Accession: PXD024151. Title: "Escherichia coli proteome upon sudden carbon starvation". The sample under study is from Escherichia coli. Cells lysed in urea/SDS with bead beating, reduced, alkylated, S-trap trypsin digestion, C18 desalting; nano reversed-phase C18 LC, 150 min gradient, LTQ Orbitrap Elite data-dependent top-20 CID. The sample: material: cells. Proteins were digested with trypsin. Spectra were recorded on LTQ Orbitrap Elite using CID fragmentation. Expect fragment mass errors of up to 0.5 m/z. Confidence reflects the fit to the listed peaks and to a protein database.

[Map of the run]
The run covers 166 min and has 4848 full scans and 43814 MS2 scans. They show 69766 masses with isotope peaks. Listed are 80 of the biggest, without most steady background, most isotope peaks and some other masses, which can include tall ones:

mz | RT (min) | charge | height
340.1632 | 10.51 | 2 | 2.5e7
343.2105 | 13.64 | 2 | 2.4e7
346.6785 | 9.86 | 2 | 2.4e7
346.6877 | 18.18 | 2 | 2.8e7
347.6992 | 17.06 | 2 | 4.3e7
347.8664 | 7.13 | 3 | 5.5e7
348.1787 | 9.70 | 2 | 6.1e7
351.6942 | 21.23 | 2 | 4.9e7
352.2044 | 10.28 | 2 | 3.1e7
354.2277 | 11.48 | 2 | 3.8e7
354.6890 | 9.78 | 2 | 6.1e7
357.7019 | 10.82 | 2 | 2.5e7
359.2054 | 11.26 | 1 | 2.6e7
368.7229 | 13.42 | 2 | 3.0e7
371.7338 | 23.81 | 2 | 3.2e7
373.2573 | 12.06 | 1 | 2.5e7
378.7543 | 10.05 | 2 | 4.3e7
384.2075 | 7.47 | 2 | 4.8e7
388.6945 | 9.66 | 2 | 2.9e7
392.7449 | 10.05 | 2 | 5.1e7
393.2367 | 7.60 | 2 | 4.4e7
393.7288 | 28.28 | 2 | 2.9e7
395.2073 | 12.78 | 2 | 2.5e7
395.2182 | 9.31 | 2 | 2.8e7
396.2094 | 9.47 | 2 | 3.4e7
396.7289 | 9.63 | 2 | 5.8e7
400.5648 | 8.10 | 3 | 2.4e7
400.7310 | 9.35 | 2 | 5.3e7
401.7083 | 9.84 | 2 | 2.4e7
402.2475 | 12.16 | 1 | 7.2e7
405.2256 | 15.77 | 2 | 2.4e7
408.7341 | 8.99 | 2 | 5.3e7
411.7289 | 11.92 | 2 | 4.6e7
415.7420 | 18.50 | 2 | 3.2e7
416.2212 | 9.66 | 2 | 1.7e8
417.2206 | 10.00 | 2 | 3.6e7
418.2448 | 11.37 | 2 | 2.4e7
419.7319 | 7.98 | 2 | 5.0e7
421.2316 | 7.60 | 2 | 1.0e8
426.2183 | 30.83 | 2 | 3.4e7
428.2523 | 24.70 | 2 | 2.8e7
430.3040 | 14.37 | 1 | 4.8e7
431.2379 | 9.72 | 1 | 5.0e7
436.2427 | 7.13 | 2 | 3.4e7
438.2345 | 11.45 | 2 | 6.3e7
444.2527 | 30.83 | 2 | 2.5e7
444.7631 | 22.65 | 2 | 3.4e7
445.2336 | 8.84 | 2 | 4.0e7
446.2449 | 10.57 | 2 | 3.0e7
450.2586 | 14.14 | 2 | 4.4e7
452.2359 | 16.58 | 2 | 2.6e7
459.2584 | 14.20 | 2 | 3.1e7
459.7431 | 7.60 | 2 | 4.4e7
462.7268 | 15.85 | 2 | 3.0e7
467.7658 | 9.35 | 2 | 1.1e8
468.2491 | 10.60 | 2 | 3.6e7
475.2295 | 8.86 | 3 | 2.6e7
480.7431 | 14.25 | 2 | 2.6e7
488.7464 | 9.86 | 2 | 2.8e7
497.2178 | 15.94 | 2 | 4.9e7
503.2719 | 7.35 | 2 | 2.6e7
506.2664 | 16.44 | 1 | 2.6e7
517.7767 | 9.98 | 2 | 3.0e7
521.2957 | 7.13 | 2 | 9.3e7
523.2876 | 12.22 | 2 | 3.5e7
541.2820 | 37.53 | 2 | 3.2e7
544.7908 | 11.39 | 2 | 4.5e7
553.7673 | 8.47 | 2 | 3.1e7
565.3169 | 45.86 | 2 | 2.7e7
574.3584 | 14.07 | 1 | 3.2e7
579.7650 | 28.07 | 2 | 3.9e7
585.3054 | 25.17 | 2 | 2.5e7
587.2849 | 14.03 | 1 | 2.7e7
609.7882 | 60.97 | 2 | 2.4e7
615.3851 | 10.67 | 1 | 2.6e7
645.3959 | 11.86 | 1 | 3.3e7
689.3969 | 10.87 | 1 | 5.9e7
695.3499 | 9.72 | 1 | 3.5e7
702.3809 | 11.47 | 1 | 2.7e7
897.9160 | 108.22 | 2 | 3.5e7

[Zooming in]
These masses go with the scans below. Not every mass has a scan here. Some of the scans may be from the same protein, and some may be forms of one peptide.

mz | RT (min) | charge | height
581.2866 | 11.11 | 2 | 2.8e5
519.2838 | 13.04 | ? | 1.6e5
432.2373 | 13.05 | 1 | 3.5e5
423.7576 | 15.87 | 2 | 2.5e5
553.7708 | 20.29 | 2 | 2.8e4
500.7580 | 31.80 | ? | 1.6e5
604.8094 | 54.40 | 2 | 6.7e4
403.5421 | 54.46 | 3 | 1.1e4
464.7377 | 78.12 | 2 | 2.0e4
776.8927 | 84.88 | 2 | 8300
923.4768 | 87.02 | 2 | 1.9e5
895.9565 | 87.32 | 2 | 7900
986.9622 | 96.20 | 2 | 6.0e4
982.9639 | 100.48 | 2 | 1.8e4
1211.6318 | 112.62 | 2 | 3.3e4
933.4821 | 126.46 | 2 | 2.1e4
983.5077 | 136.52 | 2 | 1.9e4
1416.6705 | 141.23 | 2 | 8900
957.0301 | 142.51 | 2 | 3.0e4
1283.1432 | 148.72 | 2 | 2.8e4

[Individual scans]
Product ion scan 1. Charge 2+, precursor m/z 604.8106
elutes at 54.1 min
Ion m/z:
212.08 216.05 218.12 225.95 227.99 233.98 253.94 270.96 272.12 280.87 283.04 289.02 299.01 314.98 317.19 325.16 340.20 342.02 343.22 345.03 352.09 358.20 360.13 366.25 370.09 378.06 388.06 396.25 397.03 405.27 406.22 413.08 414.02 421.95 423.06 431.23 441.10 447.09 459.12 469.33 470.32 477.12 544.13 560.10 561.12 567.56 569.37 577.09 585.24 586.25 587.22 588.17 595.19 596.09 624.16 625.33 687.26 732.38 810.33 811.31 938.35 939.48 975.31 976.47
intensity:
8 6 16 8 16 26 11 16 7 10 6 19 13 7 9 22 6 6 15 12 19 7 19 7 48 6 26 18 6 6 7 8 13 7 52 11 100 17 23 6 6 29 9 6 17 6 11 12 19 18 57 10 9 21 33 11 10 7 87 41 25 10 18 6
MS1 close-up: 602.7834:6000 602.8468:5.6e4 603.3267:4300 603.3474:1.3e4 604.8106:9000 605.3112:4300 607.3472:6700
ID: GNVKWFNESK
Match confidence: 0.99
What each peak is:
ion	m/z
y2-H2O	216.05
y2	233.98
b3-NH3	253.94
b3	270.96
y3-H2O	345.03
y4-H2O	459.12
y4	477.12
b5	585.24
y5	624.16
y5 iso1	625.33
b6	732.38
y6	810.33
y6 iso1	811.31
y7	938.35
y7 iso1	939.48
b8	975.31
b8 iso1	976.47

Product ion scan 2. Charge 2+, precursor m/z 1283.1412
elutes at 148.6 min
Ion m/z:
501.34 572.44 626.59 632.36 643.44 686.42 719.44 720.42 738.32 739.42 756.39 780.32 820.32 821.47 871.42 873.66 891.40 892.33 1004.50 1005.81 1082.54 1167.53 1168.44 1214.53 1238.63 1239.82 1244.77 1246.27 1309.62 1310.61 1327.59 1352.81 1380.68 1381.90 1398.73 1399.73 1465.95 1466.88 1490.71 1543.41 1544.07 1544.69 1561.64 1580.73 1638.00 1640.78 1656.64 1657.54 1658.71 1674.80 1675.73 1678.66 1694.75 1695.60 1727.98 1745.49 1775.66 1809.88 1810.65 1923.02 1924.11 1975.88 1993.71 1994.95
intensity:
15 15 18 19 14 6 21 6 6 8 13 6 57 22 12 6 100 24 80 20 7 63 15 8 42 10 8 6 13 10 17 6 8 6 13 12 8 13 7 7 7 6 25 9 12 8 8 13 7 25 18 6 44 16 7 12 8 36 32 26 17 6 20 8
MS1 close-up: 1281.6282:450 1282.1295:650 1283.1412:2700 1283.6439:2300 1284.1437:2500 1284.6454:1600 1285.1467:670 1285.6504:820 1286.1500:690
ID: NESQLALDGGDNLAYIATSMVNLR
Match confidence: 0.99
What each peak is:
ion	m/z
y4	501.34
b5	572.44
y5	632.36
b6	643.44
y6	719.44
y6 iso1	720.42
b7-H2O	738.32
b7-NH3	739.42
b7	756.39
y7	820.32
y7 iso1	821.47
b8	871.42
y8	891.40
y8 iso1	892.33
y9	1004.50
b11-H2O	1082.54
y10	1167.53
y10 iso1	1168.44
b12	1214.53
y11	1238.63
y11 iso1	1239.82
b13-H2O	1309.62
b13	1327.59
b14-H2O	1380.68
b14	1398.73
b14 iso1	1399.73
y13	1465.95
b15-NH3	1544.69
b15	1561.64
y14	1580.73
y15	1638.00
b16-H2O	1656.64
b16	1674.80
b16 iso1	1675.73
y16	1694.75
y16 iso1	1695.60
b17-H2O	1727.98
y17	1809.88
y18	1923.02
y18 iso1	1924.11
y19-H2O	1975.88

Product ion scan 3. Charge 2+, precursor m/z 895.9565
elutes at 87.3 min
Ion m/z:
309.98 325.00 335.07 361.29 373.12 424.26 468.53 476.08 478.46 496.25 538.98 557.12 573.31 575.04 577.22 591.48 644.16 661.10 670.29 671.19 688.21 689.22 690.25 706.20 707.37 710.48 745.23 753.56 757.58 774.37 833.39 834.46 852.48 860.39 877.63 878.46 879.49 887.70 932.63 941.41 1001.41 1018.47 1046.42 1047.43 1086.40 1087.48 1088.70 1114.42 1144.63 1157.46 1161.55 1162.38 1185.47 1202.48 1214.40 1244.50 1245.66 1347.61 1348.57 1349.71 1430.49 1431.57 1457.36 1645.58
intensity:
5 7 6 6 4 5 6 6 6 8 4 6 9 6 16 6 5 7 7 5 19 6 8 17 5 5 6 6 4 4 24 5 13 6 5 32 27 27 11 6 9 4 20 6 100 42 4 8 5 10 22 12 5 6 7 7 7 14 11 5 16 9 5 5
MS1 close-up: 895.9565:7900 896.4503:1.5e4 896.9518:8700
ID: VGESAWDNNKITDTLK
Match confidence: 0.99
What each peak is:
ion	m/z
y3	361.29
b4	373.12
y4	476.08
y5	577.22
y6	690.25
b7	745.23
y13^2	753.56
parent-NH3^2	887.70
y8	932.63
y9	1046.42
y9 iso1	1047.43
y10	1161.55
y10 iso1	1162.38
b11	1214.40
y11	1347.61
y11 iso1	1348.57
b13	1430.49
b13 iso1	1431.57

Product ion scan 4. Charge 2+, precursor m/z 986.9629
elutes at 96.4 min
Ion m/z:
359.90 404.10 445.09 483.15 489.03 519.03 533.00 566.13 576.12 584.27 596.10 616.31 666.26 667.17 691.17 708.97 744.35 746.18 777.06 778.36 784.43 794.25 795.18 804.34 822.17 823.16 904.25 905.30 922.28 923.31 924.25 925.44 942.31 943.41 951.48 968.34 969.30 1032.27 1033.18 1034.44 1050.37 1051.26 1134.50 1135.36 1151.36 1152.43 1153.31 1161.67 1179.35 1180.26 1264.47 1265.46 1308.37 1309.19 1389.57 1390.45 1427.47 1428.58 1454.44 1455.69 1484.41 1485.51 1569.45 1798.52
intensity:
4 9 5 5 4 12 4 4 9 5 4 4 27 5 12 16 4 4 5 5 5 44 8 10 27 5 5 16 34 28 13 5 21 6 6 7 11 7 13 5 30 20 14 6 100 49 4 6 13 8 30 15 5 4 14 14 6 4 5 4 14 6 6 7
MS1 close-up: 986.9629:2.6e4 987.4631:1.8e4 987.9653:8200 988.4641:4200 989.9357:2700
ID: MLDEGYITQQQFDQTR
Match confidence: 0.99
What each peak is:
ion	m/z
b3	359.90
y3	404.10
b4	489.03
y4	519.03
y9^2	576.12
y5	666.26
y5 iso1	667.17
b6-H2O	691.17
b6	708.97
y6	794.25
y6 iso1	795.18
b7	822.17
b7 iso1	823.16
y7-H2O	904.25
b8-H2O or y7-NH3	905.30
y7	922.28
y8-H2O	1032.27
b9-H2O or y8-NH3	1033.18
y8	1050.37
y9	1151.36
y9 iso1	1152.43
b10	1179.35
b10 iso1	1180.26
y10	1264.47
y10 iso1	1265.46
y11	1427.47
y11 iso1	1428.58
b12	1454.44
y12	1484.41
y12 iso1	1485.51
b13	1569.45
b15	1798.52

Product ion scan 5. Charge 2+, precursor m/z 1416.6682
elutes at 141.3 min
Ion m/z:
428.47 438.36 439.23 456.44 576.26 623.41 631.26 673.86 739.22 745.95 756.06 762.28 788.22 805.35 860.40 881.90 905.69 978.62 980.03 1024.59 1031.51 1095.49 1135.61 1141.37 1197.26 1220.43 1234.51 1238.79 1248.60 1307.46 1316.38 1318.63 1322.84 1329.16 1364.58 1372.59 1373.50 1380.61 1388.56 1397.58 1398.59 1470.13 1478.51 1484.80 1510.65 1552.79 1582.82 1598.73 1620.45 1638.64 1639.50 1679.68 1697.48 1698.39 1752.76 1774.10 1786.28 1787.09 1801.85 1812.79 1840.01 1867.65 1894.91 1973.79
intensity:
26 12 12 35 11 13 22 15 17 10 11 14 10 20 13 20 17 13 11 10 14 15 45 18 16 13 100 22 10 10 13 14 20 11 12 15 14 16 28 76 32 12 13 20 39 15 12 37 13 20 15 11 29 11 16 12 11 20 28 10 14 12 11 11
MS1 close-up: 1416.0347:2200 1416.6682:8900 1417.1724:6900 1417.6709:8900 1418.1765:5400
ID: GSLVVPEDYAYQLYVC(+57.02)DESGMPALR
Match confidence: 0.90
What each peak is:
ion	m/z
b5-H2O or y4-H2O	438.36
y4-NH3 or b5-NH3	439.23
y4 or b5	456.44
y13^2	756.06
y8	860.40
b10	1031.51
y10	1135.61
y11	1234.51
y21^2	1238.79
y12-NH3	1380.61
y12	1397.58
y12 iso1	1398.59
y13	1510.65
b14	1598.73
y14	1638.64
y14 iso1	1639.50
b15-H2O	1679.68
y15	1801.85

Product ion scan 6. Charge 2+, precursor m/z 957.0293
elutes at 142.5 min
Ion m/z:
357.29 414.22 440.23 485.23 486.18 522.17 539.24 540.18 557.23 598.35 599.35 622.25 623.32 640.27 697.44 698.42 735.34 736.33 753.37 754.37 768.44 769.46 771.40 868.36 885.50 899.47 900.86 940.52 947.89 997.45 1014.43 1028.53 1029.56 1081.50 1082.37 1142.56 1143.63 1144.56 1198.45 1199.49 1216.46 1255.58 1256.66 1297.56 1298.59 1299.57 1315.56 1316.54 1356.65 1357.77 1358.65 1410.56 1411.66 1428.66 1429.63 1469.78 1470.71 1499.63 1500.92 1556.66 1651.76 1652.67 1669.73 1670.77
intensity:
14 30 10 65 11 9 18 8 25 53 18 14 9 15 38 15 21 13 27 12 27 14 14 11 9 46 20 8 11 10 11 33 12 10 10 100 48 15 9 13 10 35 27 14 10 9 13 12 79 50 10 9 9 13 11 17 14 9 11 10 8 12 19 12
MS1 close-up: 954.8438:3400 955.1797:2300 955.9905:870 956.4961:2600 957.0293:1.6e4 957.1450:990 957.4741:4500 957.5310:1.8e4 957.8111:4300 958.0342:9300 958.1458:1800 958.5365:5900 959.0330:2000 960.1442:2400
ID: TVDQLTLNEMAVIAGLPK
Match confidence: 0.99
What each peak is:
ion	m/z
y3	357.29
y4	414.22
y5	485.23
y5 iso1	486.18
b5-H2O	539.24
b5	557.23
y6	598.35
y6 iso1	599.35
b6-H2O	640.27
y7	697.44
y7 iso1	698.42
y14^2	735.34
b7-H2O	753.37
y8	768.44
y8 iso1	769.46
b7	771.40
b8-NH3	868.36
b8	885.50
y9	899.47
parent-H2O^2	947.89
b9-NH3	997.45
b9	1014.43
y10	1028.53
y10 iso1	1029.56
y11	1142.56
y11 iso1	1143.63
b11-H2O	1198.45
b11-NH3	1199.49
b11	1216.46
y12	1255.58
y12 iso1	1256.66
b12-H2O	1297.56
b12	1315.56
b12 iso1	1316.54
y13	1356.65
y13 iso1	1357.77
b13-NH3	1411.66
b13	1428.66
b13 iso1	1429.63
y14	1469.78
y14 iso1	1470.71
b14	1499.63
b15	1556.66
b16-H2O	1651.76
b16	1669.73
b16 iso1	1670.77

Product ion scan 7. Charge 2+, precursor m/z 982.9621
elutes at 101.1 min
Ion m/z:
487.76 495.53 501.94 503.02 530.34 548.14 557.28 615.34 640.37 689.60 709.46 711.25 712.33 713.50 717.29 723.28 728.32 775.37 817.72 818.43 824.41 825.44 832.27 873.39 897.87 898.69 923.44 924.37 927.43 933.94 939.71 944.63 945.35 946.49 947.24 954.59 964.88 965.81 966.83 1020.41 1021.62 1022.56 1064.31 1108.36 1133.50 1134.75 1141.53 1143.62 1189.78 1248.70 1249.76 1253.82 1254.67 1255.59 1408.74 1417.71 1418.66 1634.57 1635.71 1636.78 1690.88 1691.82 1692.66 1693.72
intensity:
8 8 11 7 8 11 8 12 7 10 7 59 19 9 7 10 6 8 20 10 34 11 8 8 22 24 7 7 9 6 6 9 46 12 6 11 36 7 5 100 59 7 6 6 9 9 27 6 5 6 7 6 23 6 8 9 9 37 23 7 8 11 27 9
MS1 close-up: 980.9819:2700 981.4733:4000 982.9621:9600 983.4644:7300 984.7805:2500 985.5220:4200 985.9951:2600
ID: VAC(+57.02)PEC(+57.02)DIPVIYGDTQK
Match confidence: 0.99
What each peak is:
ion	m/z
y9-H2O^2	501.94
y5-H2O	530.34
y5	548.14
b5	557.28
y6	711.25
y6 iso1	712.33
b6	717.29
y14^2	817.72
y7	824.41
y7 iso1	825.44
b7	832.27
y15^2	897.87
y8	923.44
y16-H2O^2	924.37
b8-H2O	927.43
b8	945.35
b8 iso1	946.49
y9	1020.41
y10	1133.50
b10	1141.53
y11	1248.70
b11	1254.67
b11 iso1	1255.59
y12	1408.74
b12	1417.71
b12 iso1	1418.66
y14	1634.57
y14 iso1	1635.71
b15	1690.88
b15 iso1	1691.82

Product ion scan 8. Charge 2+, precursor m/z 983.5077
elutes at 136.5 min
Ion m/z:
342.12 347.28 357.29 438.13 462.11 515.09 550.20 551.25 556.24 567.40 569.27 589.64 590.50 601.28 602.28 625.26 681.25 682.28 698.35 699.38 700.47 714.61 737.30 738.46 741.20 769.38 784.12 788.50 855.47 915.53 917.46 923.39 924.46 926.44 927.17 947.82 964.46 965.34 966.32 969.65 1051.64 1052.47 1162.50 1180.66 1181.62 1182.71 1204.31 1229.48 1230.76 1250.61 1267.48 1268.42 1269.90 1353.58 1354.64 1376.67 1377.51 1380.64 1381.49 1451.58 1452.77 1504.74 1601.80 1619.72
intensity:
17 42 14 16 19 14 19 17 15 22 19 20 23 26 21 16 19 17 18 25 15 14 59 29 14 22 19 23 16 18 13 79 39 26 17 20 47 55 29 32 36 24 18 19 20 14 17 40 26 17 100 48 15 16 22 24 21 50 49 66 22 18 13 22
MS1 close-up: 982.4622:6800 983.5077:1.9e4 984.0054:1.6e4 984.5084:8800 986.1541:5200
ID: DGTLQALSEKWFGADVTK
Match confidence: 0.99
What each peak is:
ion	m/z
y3	347.28
y4	462.11
b5	515.09
b6-NH3	569.27
b7-H2O	681.25
b7	699.38
b7 iso1	700.47
y7	737.30
y7 iso1	738.46
b8-NH3	769.38
b9	915.53
y8	923.39
y8 iso1	924.46
y9	1051.64
y9 iso1	1052.47
y10-H2O	1162.50
y10	1180.66
b11	1229.48
y11-NH3	1250.61
y11	1267.48
y11 iso1	1268.42
b12	1376.67
b12 iso1	1377.51
y12	1380.64
y12 iso1	1381.49
y13	1451.58
y13 iso1	1452.77
b14	1504.74
b15-H2O	1601.80
b15	1619.72

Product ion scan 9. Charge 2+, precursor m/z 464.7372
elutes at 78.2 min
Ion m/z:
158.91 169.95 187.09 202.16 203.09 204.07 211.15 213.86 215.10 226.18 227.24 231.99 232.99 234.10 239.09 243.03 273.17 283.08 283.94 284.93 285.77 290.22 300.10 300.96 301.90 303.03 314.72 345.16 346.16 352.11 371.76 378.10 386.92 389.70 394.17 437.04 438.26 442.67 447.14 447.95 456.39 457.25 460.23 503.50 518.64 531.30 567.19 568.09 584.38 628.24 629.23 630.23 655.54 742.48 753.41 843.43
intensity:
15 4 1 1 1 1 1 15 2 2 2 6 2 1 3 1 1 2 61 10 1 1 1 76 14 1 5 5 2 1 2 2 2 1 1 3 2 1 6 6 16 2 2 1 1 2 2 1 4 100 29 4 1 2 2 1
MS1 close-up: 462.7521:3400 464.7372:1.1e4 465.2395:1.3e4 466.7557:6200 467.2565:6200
ID: WNPADLGR
Match confidence: 0.99
What each peak is:
ion	m/z
y2-H2O	213.86
y2	231.99
b2-NH3	283.94
b2	300.96
y6^2	314.72
y3	345.16
y7^2	371.76
y4	460.23
b5-NH3	567.19
b5-NH3 iso1	568.09
b5	584.38
y6	628.24
y6 iso1	629.23

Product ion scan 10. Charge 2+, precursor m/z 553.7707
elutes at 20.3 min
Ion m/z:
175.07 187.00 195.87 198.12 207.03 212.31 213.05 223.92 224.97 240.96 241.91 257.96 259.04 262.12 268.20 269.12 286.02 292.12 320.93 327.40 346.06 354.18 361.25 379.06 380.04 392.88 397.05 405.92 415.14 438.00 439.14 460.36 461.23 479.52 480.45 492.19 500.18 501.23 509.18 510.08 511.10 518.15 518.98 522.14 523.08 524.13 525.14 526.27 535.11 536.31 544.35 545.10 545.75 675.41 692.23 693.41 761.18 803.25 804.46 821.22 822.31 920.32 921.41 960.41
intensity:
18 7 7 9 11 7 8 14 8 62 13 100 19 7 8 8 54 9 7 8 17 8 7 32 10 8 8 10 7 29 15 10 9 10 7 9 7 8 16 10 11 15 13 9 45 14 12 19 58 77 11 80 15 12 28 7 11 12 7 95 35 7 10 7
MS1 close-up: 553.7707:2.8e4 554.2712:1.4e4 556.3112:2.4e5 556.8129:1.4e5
ID: WVEC(+57.02)ADAKK
Match confidence: 0.99
What each peak is:
ion	m/z
a2	257.96
b2	286.02
y3	346.06
b3-H2O	397.05
b3	415.14
parent-H2O^2	545.10
y6	692.23
y6 iso1	693.41
b6	761.18
y7-H2O	803.25
y7	821.22
y7 iso1	822.31
y8	920.32
b8	960.41

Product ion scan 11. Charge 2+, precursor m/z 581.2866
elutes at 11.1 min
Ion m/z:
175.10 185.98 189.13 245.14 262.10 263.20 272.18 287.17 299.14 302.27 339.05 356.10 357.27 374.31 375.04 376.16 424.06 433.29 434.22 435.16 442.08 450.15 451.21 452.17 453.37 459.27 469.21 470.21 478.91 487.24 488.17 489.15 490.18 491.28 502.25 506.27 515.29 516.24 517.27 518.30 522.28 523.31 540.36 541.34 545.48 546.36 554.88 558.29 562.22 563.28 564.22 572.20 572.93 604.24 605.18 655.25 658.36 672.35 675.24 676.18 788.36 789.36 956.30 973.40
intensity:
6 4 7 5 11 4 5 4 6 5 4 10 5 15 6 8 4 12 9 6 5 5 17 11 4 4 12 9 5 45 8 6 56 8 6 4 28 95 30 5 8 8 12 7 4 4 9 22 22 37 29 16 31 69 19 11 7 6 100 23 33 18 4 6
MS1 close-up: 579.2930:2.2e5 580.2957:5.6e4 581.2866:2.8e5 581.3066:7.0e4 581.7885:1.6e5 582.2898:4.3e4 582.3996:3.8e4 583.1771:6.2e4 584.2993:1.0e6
ID: STGQLANGGNSR
Match confidence: 0.99
What each peak is:
ion	m/z
y1	175.10
b2	189.13
y2-NH3	245.14
y2	262.10
b4-H2O	356.10
b4	374.31
y3	376.16
y4	433.29
a5	459.27
b5-H2O	469.21
b5	487.24
b5 iso1	488.17
y5	490.18
y5 iso1	491.28
b6	558.29
parent-H2O^2	572.20
y6	604.24
y6 iso1	605.18
b7-NH3	655.25
b7	672.35
y7	675.24
y7 iso1	676.18
y8	788.36
y8 iso1	789.36
y10	973.40

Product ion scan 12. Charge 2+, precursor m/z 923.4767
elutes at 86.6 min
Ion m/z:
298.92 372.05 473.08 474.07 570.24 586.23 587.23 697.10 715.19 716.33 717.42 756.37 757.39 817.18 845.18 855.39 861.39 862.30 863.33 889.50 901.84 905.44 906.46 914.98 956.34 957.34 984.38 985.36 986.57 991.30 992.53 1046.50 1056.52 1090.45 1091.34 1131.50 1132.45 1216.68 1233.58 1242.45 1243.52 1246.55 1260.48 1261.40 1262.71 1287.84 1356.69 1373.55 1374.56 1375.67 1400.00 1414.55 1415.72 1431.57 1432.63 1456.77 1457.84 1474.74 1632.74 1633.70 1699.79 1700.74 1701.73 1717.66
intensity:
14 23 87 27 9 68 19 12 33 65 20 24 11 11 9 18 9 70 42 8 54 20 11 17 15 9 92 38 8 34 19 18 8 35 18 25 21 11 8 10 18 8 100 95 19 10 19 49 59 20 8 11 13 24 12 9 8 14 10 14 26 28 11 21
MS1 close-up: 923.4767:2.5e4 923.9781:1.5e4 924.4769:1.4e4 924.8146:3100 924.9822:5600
ID: TLAEGQRVEFEITN(-17.03)GAK
Match confidence: 0.70
What each peak is:
ion	m/z
y4	372.05
y5	473.08
y5 iso1	474.07
y6	586.23
y6 iso1	587.23
y7	715.19
y13^2	716.33
b7	756.37
b7 iso1	757.39
y8-NH3	845.18
b8	855.39
y8	862.30
y8 iso1	863.33
a9	956.34
b9	984.38
b9 iso1	985.36
y9	991.30
y10	1090.45
y10 iso1	1091.34
b10	1131.50
b10 iso1	1132.45
b11-H2O	1242.45
b11-NH3	1243.52
y11	1246.55
b11	1260.48
b11 iso1	1261.40
b12	1373.55
y12	1374.56
y12 iso1	1375.67
y13-NH3	1414.55
y13	1431.57
y13 iso1	1432.63
b13	1474.74
b16	1699.79
b16 iso1	1700.74

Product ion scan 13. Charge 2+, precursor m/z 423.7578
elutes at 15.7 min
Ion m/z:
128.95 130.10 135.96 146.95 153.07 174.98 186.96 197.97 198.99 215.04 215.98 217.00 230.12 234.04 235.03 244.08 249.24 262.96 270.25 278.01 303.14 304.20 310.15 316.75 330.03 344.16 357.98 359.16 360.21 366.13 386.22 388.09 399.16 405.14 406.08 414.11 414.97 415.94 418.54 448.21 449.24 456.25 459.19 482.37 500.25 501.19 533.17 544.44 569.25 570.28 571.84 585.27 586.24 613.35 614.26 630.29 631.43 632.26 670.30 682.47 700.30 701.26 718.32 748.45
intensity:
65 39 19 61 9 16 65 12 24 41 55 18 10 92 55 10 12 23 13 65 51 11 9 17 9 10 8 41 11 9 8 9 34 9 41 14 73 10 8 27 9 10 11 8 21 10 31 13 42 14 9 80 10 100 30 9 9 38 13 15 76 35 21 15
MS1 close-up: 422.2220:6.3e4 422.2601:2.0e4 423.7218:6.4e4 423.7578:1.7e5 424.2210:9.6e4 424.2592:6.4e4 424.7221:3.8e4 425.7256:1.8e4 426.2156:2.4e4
ID: RLETLSK
Match confidence: 0.98
What each peak is:
ion	m/z
a1 or y1-H2O	128.95
y1	146.95
y2	234.04
b2	270.25
b3	399.16
parent-H2O^2	414.97
y4	448.21
y4 iso1	449.24
b4	500.25
b5	613.35
b5 iso1	614.26
b6	700.30
b6 iso1	701.26

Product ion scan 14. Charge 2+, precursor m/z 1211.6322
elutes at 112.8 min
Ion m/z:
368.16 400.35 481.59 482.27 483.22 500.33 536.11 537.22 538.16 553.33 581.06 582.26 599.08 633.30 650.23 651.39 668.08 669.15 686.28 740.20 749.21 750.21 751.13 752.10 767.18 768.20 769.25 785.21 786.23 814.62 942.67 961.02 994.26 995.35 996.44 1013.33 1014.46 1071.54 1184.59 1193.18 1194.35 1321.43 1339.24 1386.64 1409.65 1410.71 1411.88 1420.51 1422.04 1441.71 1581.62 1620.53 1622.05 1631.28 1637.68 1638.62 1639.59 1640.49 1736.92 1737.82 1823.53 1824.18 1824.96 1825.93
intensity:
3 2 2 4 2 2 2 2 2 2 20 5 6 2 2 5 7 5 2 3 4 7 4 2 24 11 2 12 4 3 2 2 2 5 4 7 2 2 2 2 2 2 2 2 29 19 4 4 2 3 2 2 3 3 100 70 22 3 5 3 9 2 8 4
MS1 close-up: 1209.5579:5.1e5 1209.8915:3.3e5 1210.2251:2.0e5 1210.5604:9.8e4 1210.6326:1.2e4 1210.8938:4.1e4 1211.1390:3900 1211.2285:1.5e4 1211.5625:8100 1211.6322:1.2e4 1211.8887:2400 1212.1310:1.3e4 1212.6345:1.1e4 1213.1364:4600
ID: EQQNVSVPMPQLEQANQALVAK
Match confidence: 0.90
What each peak is:
ion	m/z
b3-H2O	368.16
b5-H2O	581.06
b5	599.08
b6-H2O	668.08
b7-H2O	767.18
b7	785.21
b7 iso1	786.23
b9-H2O	995.35
b9	1013.33
b9 iso1	1014.46
y10	1071.54
y11	1184.59
y13	1409.65
y13 iso1	1410.71
y15	1637.68
y15 iso1	1638.62
y16	1736.92
y16 iso1	1737.82

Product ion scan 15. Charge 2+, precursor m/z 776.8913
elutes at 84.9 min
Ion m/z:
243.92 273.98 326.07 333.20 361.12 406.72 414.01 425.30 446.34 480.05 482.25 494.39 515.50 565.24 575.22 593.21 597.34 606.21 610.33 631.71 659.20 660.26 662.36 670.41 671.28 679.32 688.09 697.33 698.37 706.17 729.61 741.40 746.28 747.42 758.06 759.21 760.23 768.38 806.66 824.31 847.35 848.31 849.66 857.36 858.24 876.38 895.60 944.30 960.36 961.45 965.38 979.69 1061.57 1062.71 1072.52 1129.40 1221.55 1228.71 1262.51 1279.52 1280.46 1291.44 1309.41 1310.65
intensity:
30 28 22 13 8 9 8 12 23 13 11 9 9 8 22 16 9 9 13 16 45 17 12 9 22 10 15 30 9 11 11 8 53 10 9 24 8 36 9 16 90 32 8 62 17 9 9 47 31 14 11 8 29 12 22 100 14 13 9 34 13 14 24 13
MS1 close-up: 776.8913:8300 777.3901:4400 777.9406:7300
ID: LC(+57.02)SMTLTSGSTGLPK
Match confidence: 0.99
What each peak is:
ion	m/z
y2	243.92
b2	273.98
b3	361.12
y4	414.01
b5	593.21
y7	659.20
y7 iso1	660.26
b6	706.17
y8	746.28
y8 iso1	747.42
y9	847.35
y9 iso1	848.31
y10	960.36
y10 iso1	961.45
y11	1061.57
y11 iso1	1062.71
y13-NH3	1262.51
y13	1279.52
y13 iso1	1280.46
b13-H2O	1291.44
b13	1309.41

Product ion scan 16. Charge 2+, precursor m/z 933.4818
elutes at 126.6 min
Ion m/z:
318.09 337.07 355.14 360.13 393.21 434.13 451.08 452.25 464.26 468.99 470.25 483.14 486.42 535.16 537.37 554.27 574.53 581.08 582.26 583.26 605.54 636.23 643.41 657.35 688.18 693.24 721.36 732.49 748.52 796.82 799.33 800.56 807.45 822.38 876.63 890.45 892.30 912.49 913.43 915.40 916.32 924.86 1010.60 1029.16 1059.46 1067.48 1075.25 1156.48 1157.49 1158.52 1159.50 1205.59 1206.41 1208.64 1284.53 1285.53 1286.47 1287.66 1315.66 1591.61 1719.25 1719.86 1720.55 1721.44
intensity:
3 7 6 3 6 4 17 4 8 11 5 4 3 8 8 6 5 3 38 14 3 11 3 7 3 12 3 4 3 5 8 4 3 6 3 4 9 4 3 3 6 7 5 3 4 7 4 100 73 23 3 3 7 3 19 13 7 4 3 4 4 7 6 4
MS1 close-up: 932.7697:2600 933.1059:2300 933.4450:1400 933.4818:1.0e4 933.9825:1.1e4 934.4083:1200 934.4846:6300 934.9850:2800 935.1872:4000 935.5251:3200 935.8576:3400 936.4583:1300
ID: (-17.03)-QVGSNIKPFLYTAAMDK
Match confidence: 0.99
What each peak is:
ion	m/z
b4-H2O	337.07
b4	355.14
y3	393.21
b5-H2O	451.08
y4	464.26
b5 or b9-H2O^2	468.99
y5	535.16
a6	554.27
b6	582.26
b6 iso1	583.26
y6	636.23
b7-NH3	693.24
y7	799.33
b8	807.45
y8	912.49
y9	1059.46
b10	1067.48
y10	1156.48
y10 iso1	1157.49
y11	1284.53
y11 iso1	1285.53
b16	1719.86

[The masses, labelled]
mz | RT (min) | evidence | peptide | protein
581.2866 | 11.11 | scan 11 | STGQLANGGNSR | mrcA
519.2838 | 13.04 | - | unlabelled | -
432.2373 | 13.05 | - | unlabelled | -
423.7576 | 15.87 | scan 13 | RLETLSK | yqjH
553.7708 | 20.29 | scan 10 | WVEC(+57.02)ADAKK | prfC
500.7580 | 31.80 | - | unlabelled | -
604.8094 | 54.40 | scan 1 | GNVKWFNESK | cspE
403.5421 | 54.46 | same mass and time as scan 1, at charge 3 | GNVKWFNESK | cspE
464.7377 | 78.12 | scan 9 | WNPADLGR | mgtA
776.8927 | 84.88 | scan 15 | LC(+57.02)SMTLTSGSTGLPK | menE
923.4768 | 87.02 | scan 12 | TLAEGQRVEFEITN(-17.03)GAK (uncertain) | cspE, if the peptide is right
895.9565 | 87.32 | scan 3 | VGESAWDNNKITDTLK | mrcA
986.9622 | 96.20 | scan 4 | MLDEGYITQQQFDQTR | mrcA
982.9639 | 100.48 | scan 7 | VAC(+57.02)PEC(+57.02)DIPVIYGDTQK | mrcA
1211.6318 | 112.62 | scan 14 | EQQNVSVPMPQLEQANQALVAK | mrcA
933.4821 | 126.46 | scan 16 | (-17.03)-QVGSNIKPFLYTAAMDK | mrcA
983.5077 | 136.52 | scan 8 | DGTLQALSEKWFGADVTK | tcyJ
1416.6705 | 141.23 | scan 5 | GSLVVPEDYAYQLYVC(+57.02)DESGMPALR | yqjH
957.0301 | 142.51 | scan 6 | TVDQLTLNEMAVIAGLPK | mrcA
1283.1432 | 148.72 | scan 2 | NESQLALDGGDNLAYIATSMVNLR | prfC

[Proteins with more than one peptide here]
- Scans 2 and 10: 2 peptides of Peptide chain release factor 3 (prfC, P0A7I6). These scans cover residues 473-481 and 489-512 of its 529 residues.
- Scans 3, 4, 6, 7, 11, 14 and 16: 7 peptides of Penicillin-binding protein 1A (mrcA, P02918). These scans cover residues 187-204, 229-244, 326-341, 462-478, 610-626, 643-664 and 807-818 of its 850 residues.
- Scans 5 and 13: 2 peptides of NADPH-dependent ferric-chelate reductase (yqjH, Q46871). These scans cover residues 131-155 and 157-163 of its 254 residues.